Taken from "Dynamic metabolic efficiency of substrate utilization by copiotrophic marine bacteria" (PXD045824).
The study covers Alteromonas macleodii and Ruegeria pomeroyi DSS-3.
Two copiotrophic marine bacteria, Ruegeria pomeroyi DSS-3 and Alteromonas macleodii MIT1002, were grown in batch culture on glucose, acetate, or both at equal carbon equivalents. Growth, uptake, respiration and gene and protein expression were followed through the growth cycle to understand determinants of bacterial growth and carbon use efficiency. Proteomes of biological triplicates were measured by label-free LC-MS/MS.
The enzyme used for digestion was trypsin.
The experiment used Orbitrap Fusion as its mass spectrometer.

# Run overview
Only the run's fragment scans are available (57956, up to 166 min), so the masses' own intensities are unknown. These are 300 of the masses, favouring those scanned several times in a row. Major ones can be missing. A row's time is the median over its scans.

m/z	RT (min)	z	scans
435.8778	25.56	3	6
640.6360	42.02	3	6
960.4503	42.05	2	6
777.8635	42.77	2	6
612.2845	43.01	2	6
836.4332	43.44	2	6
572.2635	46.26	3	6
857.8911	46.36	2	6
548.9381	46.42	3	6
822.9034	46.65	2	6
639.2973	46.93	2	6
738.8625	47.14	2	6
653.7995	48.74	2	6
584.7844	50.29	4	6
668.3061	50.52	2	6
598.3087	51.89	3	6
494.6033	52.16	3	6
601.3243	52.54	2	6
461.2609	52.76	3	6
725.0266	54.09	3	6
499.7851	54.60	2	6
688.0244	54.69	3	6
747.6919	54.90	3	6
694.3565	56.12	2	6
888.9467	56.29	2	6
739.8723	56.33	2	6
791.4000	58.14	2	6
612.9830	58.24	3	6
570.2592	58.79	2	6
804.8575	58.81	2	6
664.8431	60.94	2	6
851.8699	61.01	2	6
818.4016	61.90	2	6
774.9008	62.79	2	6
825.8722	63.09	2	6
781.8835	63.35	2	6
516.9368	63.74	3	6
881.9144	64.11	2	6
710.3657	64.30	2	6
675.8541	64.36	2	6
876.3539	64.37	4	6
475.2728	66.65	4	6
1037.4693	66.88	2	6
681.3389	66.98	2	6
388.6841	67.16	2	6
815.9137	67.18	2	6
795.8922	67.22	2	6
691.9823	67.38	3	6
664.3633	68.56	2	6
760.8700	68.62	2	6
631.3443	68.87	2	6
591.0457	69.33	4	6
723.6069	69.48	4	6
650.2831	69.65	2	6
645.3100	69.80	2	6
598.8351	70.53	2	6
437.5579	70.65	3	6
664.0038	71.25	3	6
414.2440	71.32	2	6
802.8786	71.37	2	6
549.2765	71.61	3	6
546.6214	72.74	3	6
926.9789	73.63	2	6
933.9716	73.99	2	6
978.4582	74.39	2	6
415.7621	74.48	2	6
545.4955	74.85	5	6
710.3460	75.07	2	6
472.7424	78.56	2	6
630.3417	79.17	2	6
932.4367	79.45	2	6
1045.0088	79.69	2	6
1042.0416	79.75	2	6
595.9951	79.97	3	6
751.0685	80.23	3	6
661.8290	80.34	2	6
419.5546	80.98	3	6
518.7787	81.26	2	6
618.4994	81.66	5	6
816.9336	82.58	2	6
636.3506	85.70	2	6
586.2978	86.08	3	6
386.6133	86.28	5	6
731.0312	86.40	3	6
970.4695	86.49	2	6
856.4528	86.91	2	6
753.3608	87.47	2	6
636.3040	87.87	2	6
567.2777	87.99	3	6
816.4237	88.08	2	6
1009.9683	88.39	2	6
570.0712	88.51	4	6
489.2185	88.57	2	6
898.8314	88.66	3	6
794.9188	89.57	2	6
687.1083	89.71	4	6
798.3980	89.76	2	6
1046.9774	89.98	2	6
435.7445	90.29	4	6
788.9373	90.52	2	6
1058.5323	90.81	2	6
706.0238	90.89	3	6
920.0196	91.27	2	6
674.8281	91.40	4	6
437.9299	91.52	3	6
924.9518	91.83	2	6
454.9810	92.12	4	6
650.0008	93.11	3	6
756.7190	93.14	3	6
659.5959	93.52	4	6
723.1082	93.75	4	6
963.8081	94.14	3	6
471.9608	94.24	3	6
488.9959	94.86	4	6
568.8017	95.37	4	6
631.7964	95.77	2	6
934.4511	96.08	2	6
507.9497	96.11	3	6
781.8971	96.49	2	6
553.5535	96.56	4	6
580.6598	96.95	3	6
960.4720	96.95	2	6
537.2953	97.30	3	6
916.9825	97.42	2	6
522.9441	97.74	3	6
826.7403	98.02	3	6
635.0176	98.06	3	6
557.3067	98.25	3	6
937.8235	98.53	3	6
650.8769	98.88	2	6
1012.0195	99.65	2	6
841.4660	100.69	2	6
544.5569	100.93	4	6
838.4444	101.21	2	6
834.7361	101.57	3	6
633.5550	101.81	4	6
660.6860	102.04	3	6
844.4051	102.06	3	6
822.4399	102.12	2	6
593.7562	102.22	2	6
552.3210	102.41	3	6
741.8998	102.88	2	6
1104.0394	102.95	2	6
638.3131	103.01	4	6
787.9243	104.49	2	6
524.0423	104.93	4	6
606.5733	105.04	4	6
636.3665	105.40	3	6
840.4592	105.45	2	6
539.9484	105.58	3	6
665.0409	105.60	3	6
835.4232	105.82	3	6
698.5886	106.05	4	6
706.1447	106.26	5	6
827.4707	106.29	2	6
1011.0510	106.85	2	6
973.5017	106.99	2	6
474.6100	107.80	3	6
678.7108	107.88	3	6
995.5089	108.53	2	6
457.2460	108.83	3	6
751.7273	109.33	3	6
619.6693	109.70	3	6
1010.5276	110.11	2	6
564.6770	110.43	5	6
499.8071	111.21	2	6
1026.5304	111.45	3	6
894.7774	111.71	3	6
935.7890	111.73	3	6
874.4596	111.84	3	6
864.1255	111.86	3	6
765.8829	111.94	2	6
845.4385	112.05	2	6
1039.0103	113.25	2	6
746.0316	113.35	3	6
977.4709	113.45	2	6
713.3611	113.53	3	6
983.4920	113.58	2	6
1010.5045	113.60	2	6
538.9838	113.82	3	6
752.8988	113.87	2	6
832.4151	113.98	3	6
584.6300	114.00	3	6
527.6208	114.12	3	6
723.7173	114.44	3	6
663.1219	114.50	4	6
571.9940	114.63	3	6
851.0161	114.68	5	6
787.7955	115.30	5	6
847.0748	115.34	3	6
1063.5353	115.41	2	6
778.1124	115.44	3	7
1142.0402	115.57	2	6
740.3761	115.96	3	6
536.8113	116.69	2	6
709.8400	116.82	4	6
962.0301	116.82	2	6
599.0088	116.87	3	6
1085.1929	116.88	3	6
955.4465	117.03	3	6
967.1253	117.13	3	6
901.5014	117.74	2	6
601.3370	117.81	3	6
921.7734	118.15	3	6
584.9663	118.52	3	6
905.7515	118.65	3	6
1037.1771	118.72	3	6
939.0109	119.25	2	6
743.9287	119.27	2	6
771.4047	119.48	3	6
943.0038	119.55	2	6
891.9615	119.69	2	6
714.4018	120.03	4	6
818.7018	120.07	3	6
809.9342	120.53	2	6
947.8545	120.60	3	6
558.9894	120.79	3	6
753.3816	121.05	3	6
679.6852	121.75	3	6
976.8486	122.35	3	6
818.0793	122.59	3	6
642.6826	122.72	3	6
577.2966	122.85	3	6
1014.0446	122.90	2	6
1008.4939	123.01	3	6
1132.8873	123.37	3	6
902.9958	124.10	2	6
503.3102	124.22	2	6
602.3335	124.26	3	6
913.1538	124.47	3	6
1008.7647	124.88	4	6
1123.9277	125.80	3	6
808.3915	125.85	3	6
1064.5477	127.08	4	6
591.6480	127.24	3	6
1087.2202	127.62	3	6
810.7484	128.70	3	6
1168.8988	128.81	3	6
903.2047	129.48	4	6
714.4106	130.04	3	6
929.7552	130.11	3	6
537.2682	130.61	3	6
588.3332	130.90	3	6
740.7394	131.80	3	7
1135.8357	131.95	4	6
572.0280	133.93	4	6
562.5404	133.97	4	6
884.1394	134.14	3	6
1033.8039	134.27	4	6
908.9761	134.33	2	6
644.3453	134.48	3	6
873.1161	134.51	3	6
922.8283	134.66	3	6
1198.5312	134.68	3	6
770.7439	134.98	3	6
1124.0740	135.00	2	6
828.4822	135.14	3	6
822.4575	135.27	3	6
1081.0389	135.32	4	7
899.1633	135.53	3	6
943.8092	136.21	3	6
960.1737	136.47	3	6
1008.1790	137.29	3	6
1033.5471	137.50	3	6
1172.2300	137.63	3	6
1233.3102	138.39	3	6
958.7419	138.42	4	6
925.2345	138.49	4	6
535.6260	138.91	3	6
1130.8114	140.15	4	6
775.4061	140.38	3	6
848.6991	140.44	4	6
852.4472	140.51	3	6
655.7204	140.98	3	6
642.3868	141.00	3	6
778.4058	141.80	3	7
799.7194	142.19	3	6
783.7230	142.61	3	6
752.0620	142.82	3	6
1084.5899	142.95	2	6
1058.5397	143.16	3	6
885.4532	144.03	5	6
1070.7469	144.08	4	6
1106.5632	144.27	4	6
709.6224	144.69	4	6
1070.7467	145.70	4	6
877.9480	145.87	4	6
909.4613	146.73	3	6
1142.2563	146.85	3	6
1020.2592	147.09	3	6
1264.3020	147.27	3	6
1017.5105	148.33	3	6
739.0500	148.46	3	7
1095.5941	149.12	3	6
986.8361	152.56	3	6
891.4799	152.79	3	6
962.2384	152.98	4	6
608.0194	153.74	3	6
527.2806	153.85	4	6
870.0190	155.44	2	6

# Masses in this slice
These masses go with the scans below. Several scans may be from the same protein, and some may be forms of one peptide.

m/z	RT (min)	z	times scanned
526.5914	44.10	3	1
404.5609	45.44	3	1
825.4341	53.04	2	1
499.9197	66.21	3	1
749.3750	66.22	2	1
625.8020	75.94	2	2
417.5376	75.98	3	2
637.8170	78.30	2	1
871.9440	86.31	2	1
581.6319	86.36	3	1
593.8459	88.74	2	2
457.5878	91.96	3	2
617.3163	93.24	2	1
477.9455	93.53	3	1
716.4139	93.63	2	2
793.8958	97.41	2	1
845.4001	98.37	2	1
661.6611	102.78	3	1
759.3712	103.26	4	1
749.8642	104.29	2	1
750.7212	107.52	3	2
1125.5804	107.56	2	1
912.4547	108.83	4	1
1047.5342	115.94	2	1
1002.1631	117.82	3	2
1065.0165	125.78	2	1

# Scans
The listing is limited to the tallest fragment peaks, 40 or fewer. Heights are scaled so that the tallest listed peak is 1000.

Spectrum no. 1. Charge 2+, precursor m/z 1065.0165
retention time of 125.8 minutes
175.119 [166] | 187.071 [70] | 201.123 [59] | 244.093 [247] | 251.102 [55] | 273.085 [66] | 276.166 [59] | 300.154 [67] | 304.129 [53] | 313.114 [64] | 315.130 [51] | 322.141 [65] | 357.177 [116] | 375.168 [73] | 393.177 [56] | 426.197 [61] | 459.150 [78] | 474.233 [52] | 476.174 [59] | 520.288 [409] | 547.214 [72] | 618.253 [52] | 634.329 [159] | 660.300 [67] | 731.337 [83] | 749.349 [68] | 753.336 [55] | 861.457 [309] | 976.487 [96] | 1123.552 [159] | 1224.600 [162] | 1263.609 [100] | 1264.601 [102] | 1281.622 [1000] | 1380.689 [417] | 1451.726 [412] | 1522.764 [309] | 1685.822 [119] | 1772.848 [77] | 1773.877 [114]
Candidate: GGELSYAAVGTFDNLNPFTR, 99%
Fragment assignments:
175.12 → y1
187.07 → internal GE
201.12 → internal LS
244.09 → b3
251.10 → internal SY
276.17 → y2
300.15 → internal GEL
304.13 → internal SYA-H2O
322.14 → internal SYA
357.18 → b4
393.18 → internal SYAA
426.20 → b5-H2O
520.29 → y4
634.33 → y5
660.30 → b7-H2O
731.34 → b8-H2O
749.35 → b8
861.46 → y7
976.49 → y8
1123.55 → y9
1224.60 → y10
1263.61 → y11-H2O
1264.60 → y11-NH3
1281.62 → y11
1380.69 → y12
1451.73 → y13
1522.76 → y14
1685.82 → y15
1772.85 → y16

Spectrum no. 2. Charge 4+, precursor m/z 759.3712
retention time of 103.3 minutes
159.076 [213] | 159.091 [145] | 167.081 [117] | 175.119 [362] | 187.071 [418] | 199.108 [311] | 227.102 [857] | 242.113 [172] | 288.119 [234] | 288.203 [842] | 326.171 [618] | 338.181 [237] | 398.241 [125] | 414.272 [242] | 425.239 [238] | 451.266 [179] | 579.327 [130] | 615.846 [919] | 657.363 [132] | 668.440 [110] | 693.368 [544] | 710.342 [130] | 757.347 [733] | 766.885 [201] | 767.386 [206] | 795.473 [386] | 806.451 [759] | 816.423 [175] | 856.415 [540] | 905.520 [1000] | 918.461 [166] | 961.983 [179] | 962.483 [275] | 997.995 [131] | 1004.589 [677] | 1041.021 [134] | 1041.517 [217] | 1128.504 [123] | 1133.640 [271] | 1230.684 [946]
Candidate: AELRDGDVPSASGFVINMDRPQFQDIR selected as M+1, 35%; something unlisted, 65%
Fragment assignments:
175.12 → y1
288.20 → y2
710.34 → y11++
757.35 → b7
766.89 → y12++
767.39 → y12++ 13C
816.42 → y13++
856.42 → b8
918.46 → y15++
961.98 → y16++
962.48 → y16++ 13C
1041.02 → y18++
1041.52 → y18++ 13C

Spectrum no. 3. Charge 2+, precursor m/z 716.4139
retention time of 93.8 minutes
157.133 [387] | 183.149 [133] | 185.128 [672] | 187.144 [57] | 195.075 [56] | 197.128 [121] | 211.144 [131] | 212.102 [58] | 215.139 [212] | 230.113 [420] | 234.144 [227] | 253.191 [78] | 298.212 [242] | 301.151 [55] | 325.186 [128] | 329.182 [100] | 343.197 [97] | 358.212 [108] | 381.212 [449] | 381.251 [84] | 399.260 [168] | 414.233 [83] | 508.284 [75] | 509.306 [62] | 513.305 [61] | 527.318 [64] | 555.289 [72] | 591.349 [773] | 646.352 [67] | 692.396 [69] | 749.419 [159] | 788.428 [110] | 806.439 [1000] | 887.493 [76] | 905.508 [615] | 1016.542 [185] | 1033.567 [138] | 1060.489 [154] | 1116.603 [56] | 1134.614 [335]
Candidate: ALITQVGGTPIFSK, 99%
Fragment assignments:
157.13 → a2
183.15 → internal PI-CO
185.13 → b2
187.14 → internal IT-CO
197.13 → internal IT-H2O
211.14 → internal PI
212.10 → internal TQ-H2O
215.14 → internal IT
230.11 → internal TQ
234.14 → y2
298.21 → b3
325.19 → internal ITQ-H2O
329.18 → internal TQV
343.20 → internal ITQ
358.21 → internal PIF
381.21 → y3
381.25 → b4-H2O
399.26 → b4
508.28 → y10-H2O++
509.31 → b5-H2O
527.32 → b5
591.35 → y5
692.40 → y6
749.42 → y7
788.43 → y8-H2O
806.44 → y8
887.49 → y9-H2O
905.51 → y9
1016.54 → y10-NH3
1033.57 → y10
1116.60 → y11-H2O
1134.61 → y11

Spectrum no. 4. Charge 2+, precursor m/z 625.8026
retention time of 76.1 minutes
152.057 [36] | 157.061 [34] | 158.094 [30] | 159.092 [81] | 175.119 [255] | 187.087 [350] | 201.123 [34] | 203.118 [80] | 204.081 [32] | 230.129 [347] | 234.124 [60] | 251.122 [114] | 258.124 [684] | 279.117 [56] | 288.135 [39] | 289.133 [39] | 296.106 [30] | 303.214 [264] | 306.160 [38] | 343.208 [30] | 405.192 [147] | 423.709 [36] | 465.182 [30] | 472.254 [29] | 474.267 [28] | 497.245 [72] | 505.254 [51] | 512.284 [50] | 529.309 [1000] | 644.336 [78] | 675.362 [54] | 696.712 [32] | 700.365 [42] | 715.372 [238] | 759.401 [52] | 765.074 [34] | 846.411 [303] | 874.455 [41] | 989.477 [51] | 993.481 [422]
Candidate: AWFMADPEKR, 99%
Fragment assignments:
158.09 → y1-NH3
159.09 → immonium W
175.12 → y1
230.13 → a2
251.12 → internal FM-CO
258.12 → b2
279.12 → internal FM
303.21 → y2
405.19 → b3
423.71 → y7++
465.18 → internal FMAD
497.25 → y8++
512.28 → y4-NH3
529.31 → y4
644.34 → y5
715.37 → y6
846.41 → y7
993.48 → y8
Another precursor seems to contribute: NFDAQGIGLC[Carbamidomethyl]R [z=2] - y4 505.25, y6 675.36, y8 874.46, y9 989.48

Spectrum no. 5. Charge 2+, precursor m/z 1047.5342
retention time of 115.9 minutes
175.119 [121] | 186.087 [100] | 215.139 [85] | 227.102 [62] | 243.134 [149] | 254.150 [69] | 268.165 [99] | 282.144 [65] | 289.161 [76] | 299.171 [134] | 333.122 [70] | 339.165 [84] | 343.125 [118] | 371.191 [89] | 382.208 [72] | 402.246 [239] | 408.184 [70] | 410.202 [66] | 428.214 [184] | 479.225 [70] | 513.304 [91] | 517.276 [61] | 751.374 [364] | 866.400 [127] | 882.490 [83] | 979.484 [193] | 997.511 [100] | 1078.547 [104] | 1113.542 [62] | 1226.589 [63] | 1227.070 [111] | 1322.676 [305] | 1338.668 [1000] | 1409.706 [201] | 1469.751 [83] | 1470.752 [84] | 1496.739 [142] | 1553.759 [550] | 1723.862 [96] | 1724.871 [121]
Candidate: LEQGIGSAPYVLDSFDINR, 90%
Fragment assignments:
175.12 → y1
186.09 → internal QG
215.14 → a2
243.13 → b2
289.16 → y2
299.17 → internal QGI
371.19 → b3
402.25 → y3
410.20 → b4-H2O
428.21 → b4
517.28 → y4
751.37 → y6
866.40 → y7
979.48 → y8
1078.55 → y9
1338.67 → y11
1409.71 → y12
1496.74 → y13
1553.76 → y14
1723.86 → y16
1724.87 → y16 13C
Another precursor seems to contribute: ATIANM[Oxidation]APEYGATC[Carbamidomethyl]GFFPIDDKTLAYMR [z=3] - y7 882.49, y8 997.51, y11 1322.68, y12 1469.75

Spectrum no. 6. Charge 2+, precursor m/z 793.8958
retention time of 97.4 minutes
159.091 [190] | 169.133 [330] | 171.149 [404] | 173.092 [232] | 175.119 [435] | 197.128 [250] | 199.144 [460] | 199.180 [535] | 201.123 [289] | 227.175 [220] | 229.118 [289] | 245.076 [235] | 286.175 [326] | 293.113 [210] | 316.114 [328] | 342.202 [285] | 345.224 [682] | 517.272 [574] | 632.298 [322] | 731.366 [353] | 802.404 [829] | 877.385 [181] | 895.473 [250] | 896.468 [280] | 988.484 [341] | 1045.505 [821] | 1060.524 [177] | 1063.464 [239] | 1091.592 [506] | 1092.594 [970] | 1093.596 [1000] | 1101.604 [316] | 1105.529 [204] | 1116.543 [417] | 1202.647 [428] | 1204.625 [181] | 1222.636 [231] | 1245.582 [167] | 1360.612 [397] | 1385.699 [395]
Candidate: LLDEAGWAVDGDGIR, 99%
Fragment assignments:
159.09 → immonium W
175.12 → y1
199.18 → a2
201.12 → internal LD-CO
227.18 → b2
229.12 → internal LD
245.08 → internal DE
316.11 → internal DEA
342.20 → b3
345.22 → y3
517.27 → y5
632.30 → y6
731.37 → y7
802.40 → y8
988.48 → y9
1045.51 → y10
1116.54 → y11
1245.58 → y12
1360.61 → y13

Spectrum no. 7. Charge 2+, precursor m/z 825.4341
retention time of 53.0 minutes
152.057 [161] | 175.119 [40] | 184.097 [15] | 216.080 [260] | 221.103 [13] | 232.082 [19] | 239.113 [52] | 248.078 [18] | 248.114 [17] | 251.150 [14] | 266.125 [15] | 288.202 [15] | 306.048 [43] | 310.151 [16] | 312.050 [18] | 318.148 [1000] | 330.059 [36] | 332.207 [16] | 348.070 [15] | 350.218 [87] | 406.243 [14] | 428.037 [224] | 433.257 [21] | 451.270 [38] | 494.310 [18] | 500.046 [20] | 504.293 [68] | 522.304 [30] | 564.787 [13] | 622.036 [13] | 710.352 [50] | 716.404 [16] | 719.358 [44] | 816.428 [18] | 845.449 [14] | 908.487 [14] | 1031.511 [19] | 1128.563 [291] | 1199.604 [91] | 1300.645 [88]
Candidate: VIHTAPGEEAAANTIR, 99%
Fragment assignments:
175.12 → y1
288.20 → y2
310.15 → internal HTA
332.21 → b3-H2O
350.22 → b3
433.26 → b4-H2O
451.27 → b4
494.31 → a5
504.29 → b5-H2O
522.30 → b5
564.79 → y11++
710.35 → y14-H2O++
716.40 → y7
719.36 → y14++
816.43 → p-H2O++
845.45 → y8
1031.51 → y10
1128.56 → y11
1199.60 → y12
1300.65 → y13

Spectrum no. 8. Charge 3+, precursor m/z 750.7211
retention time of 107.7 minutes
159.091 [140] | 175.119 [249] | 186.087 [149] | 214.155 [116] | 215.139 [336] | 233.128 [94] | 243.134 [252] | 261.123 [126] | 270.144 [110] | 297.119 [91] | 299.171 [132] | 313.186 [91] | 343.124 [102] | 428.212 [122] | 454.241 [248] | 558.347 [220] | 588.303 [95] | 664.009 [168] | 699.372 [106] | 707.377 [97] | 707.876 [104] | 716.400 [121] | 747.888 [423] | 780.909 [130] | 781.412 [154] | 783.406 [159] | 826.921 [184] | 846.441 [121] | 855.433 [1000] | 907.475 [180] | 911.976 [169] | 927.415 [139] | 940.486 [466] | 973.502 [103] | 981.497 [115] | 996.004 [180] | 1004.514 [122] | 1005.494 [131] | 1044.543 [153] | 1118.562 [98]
Relative to scan 5, the neutral mass is about 156.09 Da heavier. Recurring here: that scan's b2, b4 and y1. Shifted by that mass: scan 5's y3 to 558.35 (y4 here), y6 to 907.48 (y7 here).
Candidate: LEQGIGSAPYVLDSFDINRR, 99%
Fragment assignments:
175.12 → y1
186.09 → internal QG
215.14 → a2
233.13 → internal PY-CO
243.13 → b2
261.12 → internal PY
299.17 → internal QGI
428.21 → b4
454.24 → y7++
558.35 → y4
588.30 → internal PYVLD
747.89 → y12++
783.41 → y13++
826.92 → y14++
855.43 → y15++
907.48 → y7
911.98 → y16++
940.49 → y17++
996.00 → y18-NH3++
1004.51 → y18++
1118.56 → y9-NH3

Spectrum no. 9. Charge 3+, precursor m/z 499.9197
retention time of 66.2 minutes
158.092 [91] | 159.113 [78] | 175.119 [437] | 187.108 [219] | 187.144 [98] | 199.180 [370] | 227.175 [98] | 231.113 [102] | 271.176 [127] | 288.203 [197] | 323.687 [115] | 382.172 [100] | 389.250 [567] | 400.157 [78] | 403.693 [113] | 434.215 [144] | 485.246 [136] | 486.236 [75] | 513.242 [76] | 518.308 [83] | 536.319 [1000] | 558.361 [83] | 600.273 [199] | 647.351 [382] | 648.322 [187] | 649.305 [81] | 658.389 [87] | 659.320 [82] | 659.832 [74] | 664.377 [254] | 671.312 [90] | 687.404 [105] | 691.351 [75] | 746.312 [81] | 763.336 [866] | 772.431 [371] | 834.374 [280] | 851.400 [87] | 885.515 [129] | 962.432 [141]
Candidate: YNRVDDAQFTLR, 99%
Fragment assignments:
158.09 → y1-NH3
175.12 → y1
271.18 → y2-NH3
288.20 → y2
323.69 → y5-H2O++
382.17 → b6++
389.25 → y3
434.22 → b3
485.25 → internal NRVD
518.31 → y4-H2O
536.32 → y4
647.35 → y5-NH3
664.38 → y5
746.31 → b6-NH3
763.34 → b6
834.37 → b7
962.43 → b8

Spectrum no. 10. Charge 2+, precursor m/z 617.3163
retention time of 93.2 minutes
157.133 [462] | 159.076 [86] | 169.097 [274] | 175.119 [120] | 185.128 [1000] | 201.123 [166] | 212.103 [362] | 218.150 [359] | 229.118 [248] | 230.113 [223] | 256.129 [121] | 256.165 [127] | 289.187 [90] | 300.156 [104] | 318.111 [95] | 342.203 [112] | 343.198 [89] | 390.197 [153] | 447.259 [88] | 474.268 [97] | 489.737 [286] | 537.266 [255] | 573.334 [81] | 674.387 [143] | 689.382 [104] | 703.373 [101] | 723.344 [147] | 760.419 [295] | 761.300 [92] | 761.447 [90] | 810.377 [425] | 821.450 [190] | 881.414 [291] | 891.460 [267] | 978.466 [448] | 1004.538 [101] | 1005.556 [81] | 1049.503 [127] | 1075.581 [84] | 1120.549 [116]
Candidate: IAAPASWFGDAK, 99%
Fragment assignments:
157.13 → a2
169.10 → internal AP
185.13 → b2
201.12 → y2-NH3
218.15 → y2
256.13 → internal PAS
256.17 → b3
390.20 → y4
489.74 → y9++
537.27 → y5
723.34 → y6
810.38 → y7
881.41 → y8
978.47 → y9
1049.50 → y10
1120.55 → y11
Another precursor seems to contribute: ASALMAELSAAAK [z=2] - b2 159.08, b3 230.11, y3 289.19, b4 343.20, y5 447.26, y7 689.38, y8 760.42, y9 891.46, y10 1004.54, y11 1075.58

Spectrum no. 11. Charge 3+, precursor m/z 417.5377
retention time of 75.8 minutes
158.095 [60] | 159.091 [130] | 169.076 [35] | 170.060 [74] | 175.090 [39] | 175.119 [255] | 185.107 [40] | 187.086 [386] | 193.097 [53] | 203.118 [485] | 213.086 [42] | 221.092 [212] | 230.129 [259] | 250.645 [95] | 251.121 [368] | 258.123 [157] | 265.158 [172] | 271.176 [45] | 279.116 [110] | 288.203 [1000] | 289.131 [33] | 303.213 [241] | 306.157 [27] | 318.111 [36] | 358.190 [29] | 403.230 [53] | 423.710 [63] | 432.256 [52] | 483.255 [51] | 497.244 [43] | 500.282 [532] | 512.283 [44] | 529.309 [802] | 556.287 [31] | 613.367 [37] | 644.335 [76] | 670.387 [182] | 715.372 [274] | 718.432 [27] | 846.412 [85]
The same neutral mass as scan 4, in a different charge state and at about the same time. The peaks in common include scan 4's y1, y2, y4, y5, y6, y7, y7++ and y8++.
Candidate: AWFMADPEKR, 99%
Fragment assignments:
159.09 → immonium W
175.12 → y1
213.09 → internal DP
230.13 → a2
251.12 → internal FM-CO
258.12 → b2
265.16 → y4++
279.12 → internal FM
303.21 → y2
318.11 → internal MAD
358.19 → y6++
423.71 → y7++
432.26 → y3
497.24 → y8++
512.28 → y4-NH3
529.31 → y4
644.34 → y5
715.37 → y6
846.41 → y7
Another precursor seems to contribute: YGIPDLR [z=2] - b2 221.09, y2 288.20, y3 403.23, y4 500.28, y5 613.37, y6 670.39

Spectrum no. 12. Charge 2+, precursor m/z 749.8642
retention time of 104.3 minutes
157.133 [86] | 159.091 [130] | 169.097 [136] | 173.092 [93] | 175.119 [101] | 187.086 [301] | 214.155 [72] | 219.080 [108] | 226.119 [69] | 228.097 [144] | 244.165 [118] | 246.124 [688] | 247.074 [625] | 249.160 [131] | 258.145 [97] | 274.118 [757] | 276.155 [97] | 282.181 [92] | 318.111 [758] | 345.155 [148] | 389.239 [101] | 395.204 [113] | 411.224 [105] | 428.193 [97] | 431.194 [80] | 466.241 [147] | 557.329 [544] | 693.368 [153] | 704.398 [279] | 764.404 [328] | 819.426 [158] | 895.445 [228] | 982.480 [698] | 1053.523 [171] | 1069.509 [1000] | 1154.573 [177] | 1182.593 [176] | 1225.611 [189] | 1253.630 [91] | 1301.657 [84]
Candidate: SWATAYDFPAIEK, 99%
Fragment assignments:
159.09 → immonium W
169.10 → internal PA
173.09 → internal AT
246.12 → a2
258.15 → y2-H2O
274.12 → b2
276.16 → y2
282.18 → internal PAI
345.16 → b3
389.24 → y3
411.22 → internal PAIE
428.19 → b4-H2O
557.33 → y5
704.40 → y6
819.43 → y7
982.48 → y8
1053.52 → y9
1154.57 → y10
1225.61 → y11
Another precursor seems to contribute: MDALSSMANIAGYR [z=2] - y1 175.12, b2 247.07, b3 318.11, y3 395.20, b4 431.19, y4 466.24, y6 693.37, y7 764.40, y8 895.45, y10 1069.51, y11 1182.59, y12 1253.63

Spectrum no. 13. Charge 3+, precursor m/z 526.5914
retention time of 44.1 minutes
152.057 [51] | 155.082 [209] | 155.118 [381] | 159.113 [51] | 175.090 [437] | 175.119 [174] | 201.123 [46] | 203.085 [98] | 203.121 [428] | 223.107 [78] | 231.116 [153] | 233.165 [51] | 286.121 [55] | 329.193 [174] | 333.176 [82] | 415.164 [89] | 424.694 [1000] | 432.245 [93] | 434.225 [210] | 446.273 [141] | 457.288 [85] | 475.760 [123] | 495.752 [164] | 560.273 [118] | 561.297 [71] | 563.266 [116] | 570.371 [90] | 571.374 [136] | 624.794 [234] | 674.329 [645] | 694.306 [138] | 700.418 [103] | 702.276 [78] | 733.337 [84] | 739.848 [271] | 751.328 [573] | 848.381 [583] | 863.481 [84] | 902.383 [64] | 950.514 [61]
Candidate: VMVEETRGDDTVAR, 99%
Fragment assignments:
175.12 → y1
203.12 → a2
231.12 → b2
446.27 → y4
495.75 → y9++
560.27 → y10++
561.30 → y5
624.79 → y11++
674.33 → y12++
739.85 → y13++
Another precursor seems to contribute: AMPGMETGEK [z=2] - b2 203.09, y3 333.18, y4 434.23, y5 563.27, y6 694.31, y7 751.33, y8 848.38

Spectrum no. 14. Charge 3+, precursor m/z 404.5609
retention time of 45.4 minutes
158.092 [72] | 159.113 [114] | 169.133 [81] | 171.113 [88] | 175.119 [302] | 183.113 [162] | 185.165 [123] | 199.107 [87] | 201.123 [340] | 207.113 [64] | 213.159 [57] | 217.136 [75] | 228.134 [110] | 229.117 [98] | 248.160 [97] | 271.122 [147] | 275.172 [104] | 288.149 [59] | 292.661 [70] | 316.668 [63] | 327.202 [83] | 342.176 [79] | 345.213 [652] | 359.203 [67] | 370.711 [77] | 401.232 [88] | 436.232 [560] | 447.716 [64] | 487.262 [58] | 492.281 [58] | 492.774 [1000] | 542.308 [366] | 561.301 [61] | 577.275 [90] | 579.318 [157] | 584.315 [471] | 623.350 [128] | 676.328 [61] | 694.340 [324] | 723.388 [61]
Candidate: GAVLMRPGAPSR, 99%
Fragment assignments:
158.09 → y1-NH3
171.11 → internal AV
175.12 → y1
185.17 → internal VL-CO
207.11 → y4-NH3++
213.16 → internal VL
228.13 → b3
288.15 → internal MR
292.66 → y6++
342.18 → y3-NH3
359.20 → y3
370.71 → y7++
401.23 → internal LMR
436.23 → y8++
487.26 → y5
492.77 → y9++
542.31 → y10++
584.32 → y6
723.39 → y7-NH3

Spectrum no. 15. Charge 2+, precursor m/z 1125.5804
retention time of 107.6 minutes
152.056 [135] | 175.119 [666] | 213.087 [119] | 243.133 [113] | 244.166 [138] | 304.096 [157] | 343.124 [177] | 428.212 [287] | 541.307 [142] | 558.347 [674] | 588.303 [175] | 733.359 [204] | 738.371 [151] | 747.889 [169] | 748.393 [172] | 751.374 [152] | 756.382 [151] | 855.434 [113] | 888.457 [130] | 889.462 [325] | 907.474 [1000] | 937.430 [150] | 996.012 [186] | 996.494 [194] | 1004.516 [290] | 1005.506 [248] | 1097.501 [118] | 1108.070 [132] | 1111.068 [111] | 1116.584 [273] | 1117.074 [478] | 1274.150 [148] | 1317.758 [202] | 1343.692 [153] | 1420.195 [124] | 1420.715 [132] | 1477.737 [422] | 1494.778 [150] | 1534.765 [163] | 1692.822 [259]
Same neutral mass as scan 8, at another charge and at about the same time. Recurring here: that scan's b2, b4, y1, y4, y7, y12++, y15++ and y18++.
Candidate: LEQGIGSAPYVLDSFDINRR, 90%
Fragment assignments:
175.12 → y1
243.13 → b2
428.21 → b4
541.31 → b5
558.35 → y4
588.30 → internal PYVLD
738.37 → b8-H2O
747.89 → y12++
748.39 → y12++ 13C
756.38 → b8
855.43 → y15++
889.46 → y7-H2O
907.47 → y7
996.01 → y18-NH3++
1004.52 → y18++
1116.58 → p-H2O++
1117.07 → p-NH3++
1343.69 → b13
1477.74 → y12-NH3
1494.78 → y12
1692.82 → b16

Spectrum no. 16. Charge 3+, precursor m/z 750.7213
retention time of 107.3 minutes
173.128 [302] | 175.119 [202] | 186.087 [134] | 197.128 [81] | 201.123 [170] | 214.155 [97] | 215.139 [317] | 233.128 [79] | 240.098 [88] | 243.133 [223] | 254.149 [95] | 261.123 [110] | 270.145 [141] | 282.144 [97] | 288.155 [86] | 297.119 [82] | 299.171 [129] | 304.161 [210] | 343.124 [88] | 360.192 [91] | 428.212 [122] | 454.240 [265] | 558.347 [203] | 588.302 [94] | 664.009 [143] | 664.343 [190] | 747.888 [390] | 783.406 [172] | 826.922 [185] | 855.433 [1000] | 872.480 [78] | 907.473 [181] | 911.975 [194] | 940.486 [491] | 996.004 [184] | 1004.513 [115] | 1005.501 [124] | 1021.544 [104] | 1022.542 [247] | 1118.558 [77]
The same precursor as scan 8 and at about the same time. Shared peaks include that scan's y7++, y12++, y13++, y14++, y15++, y16++, y17++ and y18++.
Candidate: LEQGIGSAPYVLDSFDINRR, 99%
Fragment assignments:
175.12 → y1
186.09 → internal QG
215.14 → a2
233.13 → internal PY-CO
243.13 → b2
261.12 → internal PY
299.17 → internal QGI
360.19 → internal PYV
428.21 → b4
454.24 → y7++
558.35 → y4
588.30 → internal PYVLD
747.89 → y12++
783.41 → y13++
826.92 → y14++
855.43 → y15++
907.47 → y7
911.98 → y16++
940.49 → y17++
996.00 → y18-NH3++
1004.51 → y18++
1118.56 → y9-NH3

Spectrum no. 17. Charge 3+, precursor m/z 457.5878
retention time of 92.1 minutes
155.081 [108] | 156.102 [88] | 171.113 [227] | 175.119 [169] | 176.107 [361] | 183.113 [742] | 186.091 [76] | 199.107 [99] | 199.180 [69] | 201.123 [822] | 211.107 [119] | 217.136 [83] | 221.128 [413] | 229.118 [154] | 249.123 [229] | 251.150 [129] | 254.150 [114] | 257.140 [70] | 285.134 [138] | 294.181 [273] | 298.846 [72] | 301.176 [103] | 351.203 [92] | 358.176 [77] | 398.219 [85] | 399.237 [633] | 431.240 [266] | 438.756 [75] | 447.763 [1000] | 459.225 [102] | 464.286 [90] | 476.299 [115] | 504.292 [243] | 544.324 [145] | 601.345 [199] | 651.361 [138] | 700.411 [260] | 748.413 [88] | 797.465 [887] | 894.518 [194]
Candidate: EVFTPPGVLHFK, 98%
Fragment assignments:
155.08 → internal PG
171.11 → internal TP-CO
199.11 → internal TP
201.12 → a2
211.11 → b2-H2O
221.13 → internal FT-CO
229.12 → b2
249.12 → internal FT
251.15 → internal LH
254.15 → internal PGV
257.14 → internal HF-CO
285.13 → internal HF
294.18 → y2
351.20 → internal PPGV
358.18 → b3-H2O
398.22 → internal LHF
399.24 → y7++
431.24 → y3
447.76 → y8++
459.23 → b4-H2O
464.29 → internal PPGVL
504.29 → internal PGVLH
544.32 → y4
601.35 → internal PPGVLH
651.36 → internal PGVLHF
700.41 → y6
797.47 → y7
894.52 → y8

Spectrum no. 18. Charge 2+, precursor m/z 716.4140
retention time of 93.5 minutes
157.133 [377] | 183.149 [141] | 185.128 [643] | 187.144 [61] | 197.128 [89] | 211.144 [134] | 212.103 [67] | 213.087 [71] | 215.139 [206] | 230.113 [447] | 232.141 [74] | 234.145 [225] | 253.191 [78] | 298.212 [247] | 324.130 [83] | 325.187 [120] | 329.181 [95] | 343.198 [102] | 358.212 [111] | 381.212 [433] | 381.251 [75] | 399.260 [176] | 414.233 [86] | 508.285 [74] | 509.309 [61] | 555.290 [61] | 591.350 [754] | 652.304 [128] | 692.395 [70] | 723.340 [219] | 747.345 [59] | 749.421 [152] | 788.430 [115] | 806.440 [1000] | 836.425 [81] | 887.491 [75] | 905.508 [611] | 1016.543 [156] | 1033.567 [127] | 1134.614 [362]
The same precursor as scan 3 and at about the same time. The peaks in common include that scan's y3, y5, y6, y7, y8, y9, y10 and y11.
Candidate: ALITQVGGTPIFSK, 99%
Fragment assignments:
157.13 → a2
183.15 → internal PI-CO
185.13 → b2
187.14 → internal IT-CO
197.13 → internal IT-H2O
211.14 → internal PI
212.10 → internal TQ-H2O
215.14 → internal IT
230.11 → internal TQ
234.15 → y2
298.21 → b3
325.19 → internal ITQ-H2O
329.18 → internal TQV
343.20 → internal ITQ
358.21 → internal PIF
381.21 → y3
381.25 → b4-H2O
399.26 → b4
508.29 → y10-H2O++
509.31 → b5-H2O
591.35 → y5
692.40 → y6
749.42 → y7
788.43 → y8-H2O
806.44 → y8
887.49 → y9-H2O
905.51 → y9
1016.54 → y10-NH3
1033.57 → y10
1134.61 → y11
Another precursor seems to contribute: GHELFYYGPDQLAYQEGR [z=3] - y2 232.14, b3 324.13, y5 652.30, y6 723.34, b6 747.35, y7 836.43

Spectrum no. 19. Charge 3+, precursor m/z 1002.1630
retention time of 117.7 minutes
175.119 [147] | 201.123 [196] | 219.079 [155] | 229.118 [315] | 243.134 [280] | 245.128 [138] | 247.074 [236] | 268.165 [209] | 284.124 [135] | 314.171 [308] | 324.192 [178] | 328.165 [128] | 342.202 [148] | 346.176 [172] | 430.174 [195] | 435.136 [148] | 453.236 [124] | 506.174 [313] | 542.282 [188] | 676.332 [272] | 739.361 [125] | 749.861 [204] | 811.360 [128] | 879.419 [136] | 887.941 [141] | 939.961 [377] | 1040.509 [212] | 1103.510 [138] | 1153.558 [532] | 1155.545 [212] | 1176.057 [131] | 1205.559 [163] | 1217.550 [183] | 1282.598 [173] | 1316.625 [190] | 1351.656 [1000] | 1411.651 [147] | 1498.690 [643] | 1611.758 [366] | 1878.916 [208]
Candidate: EVLEALGDALDPAVLSEEPVSAHTSSPDR, 90%
Fragment assignments:
175.12 → y1
201.12 → a2
229.12 → b2
268.17 → internal PAV
284.12 → internal DPA
314.17 → internal LEA
324.19 → b3-H2O
342.20 → b3
453.24 → b4-H2O
542.28 → b5
939.96 → y18++
1153.56 → y11
1282.60 → y12
1411.65 → y13
1611.76 → y15
1878.92 → y18

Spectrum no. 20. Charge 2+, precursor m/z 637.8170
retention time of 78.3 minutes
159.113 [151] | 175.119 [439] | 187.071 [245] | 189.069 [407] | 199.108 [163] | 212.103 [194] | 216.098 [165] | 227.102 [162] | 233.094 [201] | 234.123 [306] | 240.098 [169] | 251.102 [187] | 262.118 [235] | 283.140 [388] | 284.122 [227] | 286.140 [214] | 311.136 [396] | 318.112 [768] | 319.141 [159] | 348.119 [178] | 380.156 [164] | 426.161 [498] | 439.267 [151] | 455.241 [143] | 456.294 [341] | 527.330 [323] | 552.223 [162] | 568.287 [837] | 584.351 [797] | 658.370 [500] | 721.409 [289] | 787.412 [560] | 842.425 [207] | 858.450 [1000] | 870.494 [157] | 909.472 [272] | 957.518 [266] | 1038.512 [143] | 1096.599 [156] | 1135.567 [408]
Candidate: MGEVAEMAPALR, 99%
Fragment assignments:
175.12 → y1
189.07 → b2
286.14 → internal GEV
318.11 → b3
439.27 → y4-NH3
456.29 → y4
527.33 → y5
658.37 → y6
787.41 → y7
858.45 → y8
957.52 → y9

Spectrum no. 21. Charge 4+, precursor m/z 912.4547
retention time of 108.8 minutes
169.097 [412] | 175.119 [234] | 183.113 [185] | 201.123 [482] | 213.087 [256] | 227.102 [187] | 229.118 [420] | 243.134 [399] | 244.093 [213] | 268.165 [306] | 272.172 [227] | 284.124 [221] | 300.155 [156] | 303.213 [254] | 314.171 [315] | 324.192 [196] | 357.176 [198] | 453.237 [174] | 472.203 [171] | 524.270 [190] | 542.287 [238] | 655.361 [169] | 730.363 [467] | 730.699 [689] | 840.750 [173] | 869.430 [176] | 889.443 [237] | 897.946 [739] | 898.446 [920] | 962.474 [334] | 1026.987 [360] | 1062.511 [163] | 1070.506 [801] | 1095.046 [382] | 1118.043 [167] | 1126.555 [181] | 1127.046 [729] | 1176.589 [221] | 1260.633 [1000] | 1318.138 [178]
Candidate: EVLEALGDALDPAVLSEEPVSAHTSSPDRQNDRK selected as M+1, 90%
Fragment assignments:
169.10 → internal PA
201.12 → a2
213.09 → internal DP
227.10 → internal EP
229.12 → b2
243.13 → internal LE
244.09 → internal GDA
268.17 → internal PAV
284.12 → internal DPA
300.16 → internal DAL
303.21 → y2
314.17 → internal LEA
324.19 → b3-H2O
357.18 → internal ALGD
453.24 → b4-H2O
524.27 → b5-H2O
542.29 → b5
655.36 → b6
840.75 → y23+++
889.44 → y16-NH3++
897.95 → y16++
898.45 → b9
962.47 → y17++
1026.99 → y18++
1070.51 → y19++
1118.04 → y20-H2O++
1126.56 → b11
1127.05 → y20++
1176.59 → y21++
1260.63 → y23++
1318.14 → y24++

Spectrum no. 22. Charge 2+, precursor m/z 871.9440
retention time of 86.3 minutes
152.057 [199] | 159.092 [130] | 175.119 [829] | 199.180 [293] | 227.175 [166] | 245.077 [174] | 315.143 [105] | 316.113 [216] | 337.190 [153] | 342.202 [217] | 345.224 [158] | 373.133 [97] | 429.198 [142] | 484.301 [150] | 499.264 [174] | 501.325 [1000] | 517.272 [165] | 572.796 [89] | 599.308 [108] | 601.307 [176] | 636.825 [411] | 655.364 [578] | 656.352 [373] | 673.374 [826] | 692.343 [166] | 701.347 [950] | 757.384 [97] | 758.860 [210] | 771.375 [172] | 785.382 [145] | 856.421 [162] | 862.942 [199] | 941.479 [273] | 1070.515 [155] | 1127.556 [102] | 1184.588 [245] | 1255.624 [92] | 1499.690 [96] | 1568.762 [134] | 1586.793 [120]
Relative to scan 6, this peptide measures about 156.10 Da heavier. Recurring here: scan 6's b2, b3 and y1. Shifted by that mass: scan 6's y3 to 501.33 (y4 here), y5 to 673.37 (y6 here).
Candidate: LLDEAGWAVDGDGIRR, 99%
Fragment assignments:
159.09 → immonium W
175.12 → y1
199.18 → a2
227.18 → b2
245.08 → internal DE
315.14 → internal AGW
316.11 → internal DEA
342.20 → b3
373.13 → internal DEAG
429.20 → internal LDEA
484.30 → y4-NH3
501.33 → y4
572.80 → y10++
599.31 → b6
601.31 → y11++
636.83 → y12++
655.36 → y6-H2O
656.35 → y6-NH3
673.37 → y6
692.34 → y13-H2O++
701.35 → y13++
757.38 → a7
758.86 → y14++
771.38 → y7-NH3
785.38 → b7
856.42 → b8
862.94 → p-H2O++
941.48 → y9-NH3
1070.52 → b10
1184.59 → y11-NH3
1255.62 → y12-NH3
1499.69 → y14-NH3
1568.76 → b15

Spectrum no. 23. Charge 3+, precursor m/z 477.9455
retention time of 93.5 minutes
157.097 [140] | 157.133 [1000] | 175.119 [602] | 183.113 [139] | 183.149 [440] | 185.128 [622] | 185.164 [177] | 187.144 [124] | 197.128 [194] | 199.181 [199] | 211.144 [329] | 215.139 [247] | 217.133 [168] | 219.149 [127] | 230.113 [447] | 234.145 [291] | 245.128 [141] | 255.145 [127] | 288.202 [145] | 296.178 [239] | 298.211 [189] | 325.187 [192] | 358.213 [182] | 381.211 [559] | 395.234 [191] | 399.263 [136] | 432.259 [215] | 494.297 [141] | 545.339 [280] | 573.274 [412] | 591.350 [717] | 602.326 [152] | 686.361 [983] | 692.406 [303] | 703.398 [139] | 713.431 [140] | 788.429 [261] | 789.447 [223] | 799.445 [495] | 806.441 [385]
Same neutral mass as scan 18, in a different charge state and at about the same time. Shared peaks include that scan's b2, b3, b4, y2, y3, y5, y6 and y8.
Candidate: ALITQVGGTPIFSK, 99%
Fragment assignments:
157.13 → a2
185.13 → b2
234.15 → y2
296.18 → y5++
298.21 → b3
358.21 → internal PIF
381.21 → y3
399.26 → b4
494.30 → y4
591.35 → y5
692.41 → y6
788.43 → y8-H2O
806.44 → y8

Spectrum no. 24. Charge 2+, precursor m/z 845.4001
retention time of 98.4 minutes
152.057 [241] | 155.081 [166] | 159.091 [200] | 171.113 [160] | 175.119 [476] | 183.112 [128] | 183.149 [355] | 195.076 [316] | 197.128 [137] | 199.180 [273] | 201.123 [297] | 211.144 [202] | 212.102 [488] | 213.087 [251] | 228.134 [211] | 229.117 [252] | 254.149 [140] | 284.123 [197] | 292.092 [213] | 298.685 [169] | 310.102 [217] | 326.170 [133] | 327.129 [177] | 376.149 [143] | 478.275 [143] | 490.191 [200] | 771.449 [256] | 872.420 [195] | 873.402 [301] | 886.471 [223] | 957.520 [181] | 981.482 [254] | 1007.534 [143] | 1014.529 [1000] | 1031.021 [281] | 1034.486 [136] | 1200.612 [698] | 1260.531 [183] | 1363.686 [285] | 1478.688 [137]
Candidate: NPDYWGADLNVNVGR, 99%
Fragment assignments:
159.09 → immonium W
175.12 → y1
195.08 → b2-NH3
201.12 → internal DL-CO
212.10 → b2
213.09 → internal PD
228.13 → internal LN
229.12 → internal DL
310.10 → b3-NH3
327.13 → b3
376.15 → internal PDY
490.19 → b4
771.45 → y7
886.47 → y8
957.52 → y9
1014.53 → y10
1200.61 → y11
1363.69 → y12
1478.69 → y13

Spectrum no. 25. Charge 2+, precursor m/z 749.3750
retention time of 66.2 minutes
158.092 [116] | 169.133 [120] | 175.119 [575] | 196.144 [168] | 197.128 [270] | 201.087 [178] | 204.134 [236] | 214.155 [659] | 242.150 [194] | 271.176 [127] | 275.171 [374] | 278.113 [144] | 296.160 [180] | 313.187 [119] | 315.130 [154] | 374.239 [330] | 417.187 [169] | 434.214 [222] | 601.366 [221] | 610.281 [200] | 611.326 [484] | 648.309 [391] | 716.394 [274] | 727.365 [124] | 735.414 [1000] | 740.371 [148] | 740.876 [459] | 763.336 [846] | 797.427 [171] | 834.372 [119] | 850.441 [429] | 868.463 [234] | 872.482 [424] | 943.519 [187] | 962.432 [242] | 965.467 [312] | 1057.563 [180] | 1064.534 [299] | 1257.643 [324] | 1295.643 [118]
The same neutral mass as scan 9, at another charge and at about the same time. Shared peaks include that scan's b3, b6, b7, b8 and y1.
Candidate: YNRVDDAQFTLR, 99%
Fragment assignments:
158.09 → y1-NH3
175.12 → y1
271.18 → y2-NH3
278.11 → b2
315.13 → internal DAQ
417.19 → b3-NH3
434.21 → b3
648.31 → b5
735.41 → y6
740.37 → p-H2O++
763.34 → b6
834.37 → b7
850.44 → y7
962.43 → b8
965.47 → y8
1064.53 → y9
Another precursor seems to contribute: QIAENAGVDGAVVAGK [z=2] - y2 204.13, b2 242.15, y3 275.17, b3 313.19, y4 374.24, y7 601.37, y8 716.39, y10 872.48, y11 943.52, y12 1057.56, y14 1257.64

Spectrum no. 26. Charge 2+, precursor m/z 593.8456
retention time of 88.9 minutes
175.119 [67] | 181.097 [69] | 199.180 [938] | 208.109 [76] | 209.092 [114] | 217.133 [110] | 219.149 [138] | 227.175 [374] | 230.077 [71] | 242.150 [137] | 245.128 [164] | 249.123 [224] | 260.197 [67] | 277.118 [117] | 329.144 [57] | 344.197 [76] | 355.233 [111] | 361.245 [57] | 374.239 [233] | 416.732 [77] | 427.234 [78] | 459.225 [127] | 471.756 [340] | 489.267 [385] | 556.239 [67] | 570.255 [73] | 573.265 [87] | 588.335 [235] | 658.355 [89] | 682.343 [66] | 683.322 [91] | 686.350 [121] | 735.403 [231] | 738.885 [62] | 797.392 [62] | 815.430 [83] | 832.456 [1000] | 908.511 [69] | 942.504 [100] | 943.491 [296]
Candidate: IIQPFVDNLK, 99%
Fragment assignments:
199.18 → a2
217.13 → internal PF-CO
227.18 → b2
230.08 → internal DN
242.15 → internal IQ
245.13 → internal PF
260.20 → y2
329.14 → internal VDN
344.20 → internal PFV
355.23 → b3
374.24 → y3
416.73 → y7++
459.23 → internal PFVD
471.76 → y8-H2O++
489.27 → y4
573.27 → internal PFVDN
588.34 → y5
686.35 → internal PFVDNL
735.40 → y6
815.43 → y7-NH3
832.46 → y7
942.50 → y8-H2O
943.49 → y8-NH3

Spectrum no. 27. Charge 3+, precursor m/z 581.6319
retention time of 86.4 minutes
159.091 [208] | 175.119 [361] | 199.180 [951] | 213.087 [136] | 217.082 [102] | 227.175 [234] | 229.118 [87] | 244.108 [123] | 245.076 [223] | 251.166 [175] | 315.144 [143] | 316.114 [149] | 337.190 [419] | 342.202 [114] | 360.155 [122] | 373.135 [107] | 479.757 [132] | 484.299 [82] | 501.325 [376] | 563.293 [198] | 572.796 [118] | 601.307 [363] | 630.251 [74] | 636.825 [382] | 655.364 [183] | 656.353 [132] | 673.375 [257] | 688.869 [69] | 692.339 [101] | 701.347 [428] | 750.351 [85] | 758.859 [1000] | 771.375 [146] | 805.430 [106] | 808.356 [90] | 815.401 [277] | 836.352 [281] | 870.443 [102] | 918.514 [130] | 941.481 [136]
Same neutral mass as scan 22, at another charge and at about the same time. The peaks in common include scan 22's y1, y4, y6, y10++, y11++, y12++, y13++ and y14++.
Candidate: LLDEAGWAVDGDGIRR, 99%
Fragment assignments:
159.09 → immonium W
175.12 → y1
199.18 → a2
217.08 → internal DE-CO
227.18 → b2
229.12 → internal LD
244.11 → internal GW
245.08 → internal DE
251.17 → y4++
315.14 → internal AGW
316.11 → internal DEA
337.19 → y6++
342.20 → b3
373.14 → internal DEAG
479.76 → y9++
484.30 → y4-NH3
501.33 → y4
572.80 → y10++
601.31 → y11++
636.83 → y12++
655.36 → y6-H2O
673.38 → y6
692.34 → y13-H2O++
701.35 → y13++
750.35 → y14-NH3++
758.86 → y14++
771.38 → y7-NH3
815.40 → y15++
870.44 → y8-NH3
941.48 → y9-NH3
Another precursor seems to contribute: YNRDGTEIPDFVLNKPQYR [z=4] - y4 563.29, y6 805.43, b7 836.35, y7 918.51

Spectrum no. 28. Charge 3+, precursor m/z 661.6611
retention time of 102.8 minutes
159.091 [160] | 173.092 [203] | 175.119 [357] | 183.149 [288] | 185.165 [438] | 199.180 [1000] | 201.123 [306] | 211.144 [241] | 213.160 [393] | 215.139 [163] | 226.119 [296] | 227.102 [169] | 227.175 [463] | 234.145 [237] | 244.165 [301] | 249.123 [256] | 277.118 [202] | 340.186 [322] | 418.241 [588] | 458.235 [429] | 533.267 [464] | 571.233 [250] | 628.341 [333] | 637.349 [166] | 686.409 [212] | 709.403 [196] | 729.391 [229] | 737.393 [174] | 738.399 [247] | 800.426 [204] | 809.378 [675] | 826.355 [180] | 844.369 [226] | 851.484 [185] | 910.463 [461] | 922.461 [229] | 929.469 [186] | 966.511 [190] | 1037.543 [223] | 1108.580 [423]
Candidate: HSFWQGTPLEATGLPEGR, 90%
Fragment assignments:
159.09 → immonium W
175.12 → y1
458.24 → y4
628.34 → y6
729.39 → y7
800.43 → y8
844.37 → b7
929.47 → y9

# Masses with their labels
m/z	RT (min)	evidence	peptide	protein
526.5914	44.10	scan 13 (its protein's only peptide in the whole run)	VMVEETRGDDTVAR	Diguanylate cyclase, putative (Q5LPV2) (rests on one peptide)
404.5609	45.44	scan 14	GAVLMRPGAPSR	NG,NG-dimethylarginine dimethylaminohydrolase, putative (Q5LLG3)
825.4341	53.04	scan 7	VIHTAPGEEAAANTIR	NG,NG-dimethylarginine dimethylaminohydrolase, putative (Q5LLG3)
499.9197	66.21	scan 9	YNRVDDAQFTLR	yejA
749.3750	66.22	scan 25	YNRVDDAQFTLR	yejA
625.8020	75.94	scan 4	AWFMADPEKR	yejA
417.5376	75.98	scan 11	AWFMADPEKR	yejA
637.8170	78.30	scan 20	MGEVAEMAPALR	NG,NG-dimethylarginine dimethylaminohydrolase, putative (Q5LLG3)
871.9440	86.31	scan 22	LLDEAGWAVDGDGIRR	yejA
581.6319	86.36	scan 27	LLDEAGWAVDGDGIRR	yejA
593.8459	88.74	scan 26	IIQPFVDNLK	yejA
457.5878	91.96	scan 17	EVFTPPGVLHFK	NG,NG-dimethylarginine dimethylaminohydrolase, putative (Q5LLG3)
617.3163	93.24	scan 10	IAAPASWFGDAK	Alpha-1,2-fucosyltransferase, putative (Q5LN21)
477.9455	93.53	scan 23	ALITQVGGTPIFSK	yejA
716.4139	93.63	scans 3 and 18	ALITQVGGTPIFSK	yejA
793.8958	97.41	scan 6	LLDEAGWAVDGDGIR	yejA
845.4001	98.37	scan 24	NPDYWGADLNVNVGR	yejA
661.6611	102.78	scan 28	HSFWQGTPLEATGLPEGR	yejA
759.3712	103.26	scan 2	AELRDGDVPSASGFVINMDRPQFQDIR selected as M+1 (only a guess)	yejA, if the peptide is right
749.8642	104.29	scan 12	SWATAYDFPAIEK	yejA
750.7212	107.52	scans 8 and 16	LEQGIGSAPYVLDSFDINRR	yejA
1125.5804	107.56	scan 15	LEQGIGSAPYVLDSFDINRR	yejA
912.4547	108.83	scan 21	EVLEALGDALDPAVLSEEPVSAHTSSPDRQNDRK selected as M+1	yejA
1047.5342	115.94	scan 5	LEQGIGSAPYVLDSFDINR	yejA
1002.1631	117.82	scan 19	EVLEALGDALDPAVLSEEPVSAHTSSPDR	yejA
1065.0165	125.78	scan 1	GGELSYAAVGTFDNLNPFTR	yejA

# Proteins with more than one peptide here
- Scans 1, 3, 4, 5, 6, 8, 9, 11, 12, 15, 16, 18, 19, 21, 22, 23, 24, 25, 26, 27 and 28: 14 peptides of Oligopeptide/dipeptide uptake family ABC transporter, periplasmic substrate-binding protein (yejA, Q5LMM6). These scans cover residues 85-104, 214-237, 244-263, 269-283, 319-331, 390-407, 410-443, 451-466, 487-496 and 504-515 of its 646 residues. Scan 2 may belong here too.
- Scans 7, 14, 17 and 20: 4 peptides of NG,NG-dimethylarginine dimethylaminohydrolase, putative (SPOA0064, Q5LLG3). These scans cover residues 80-103, 159-170 and 198-213 of its 260 residues.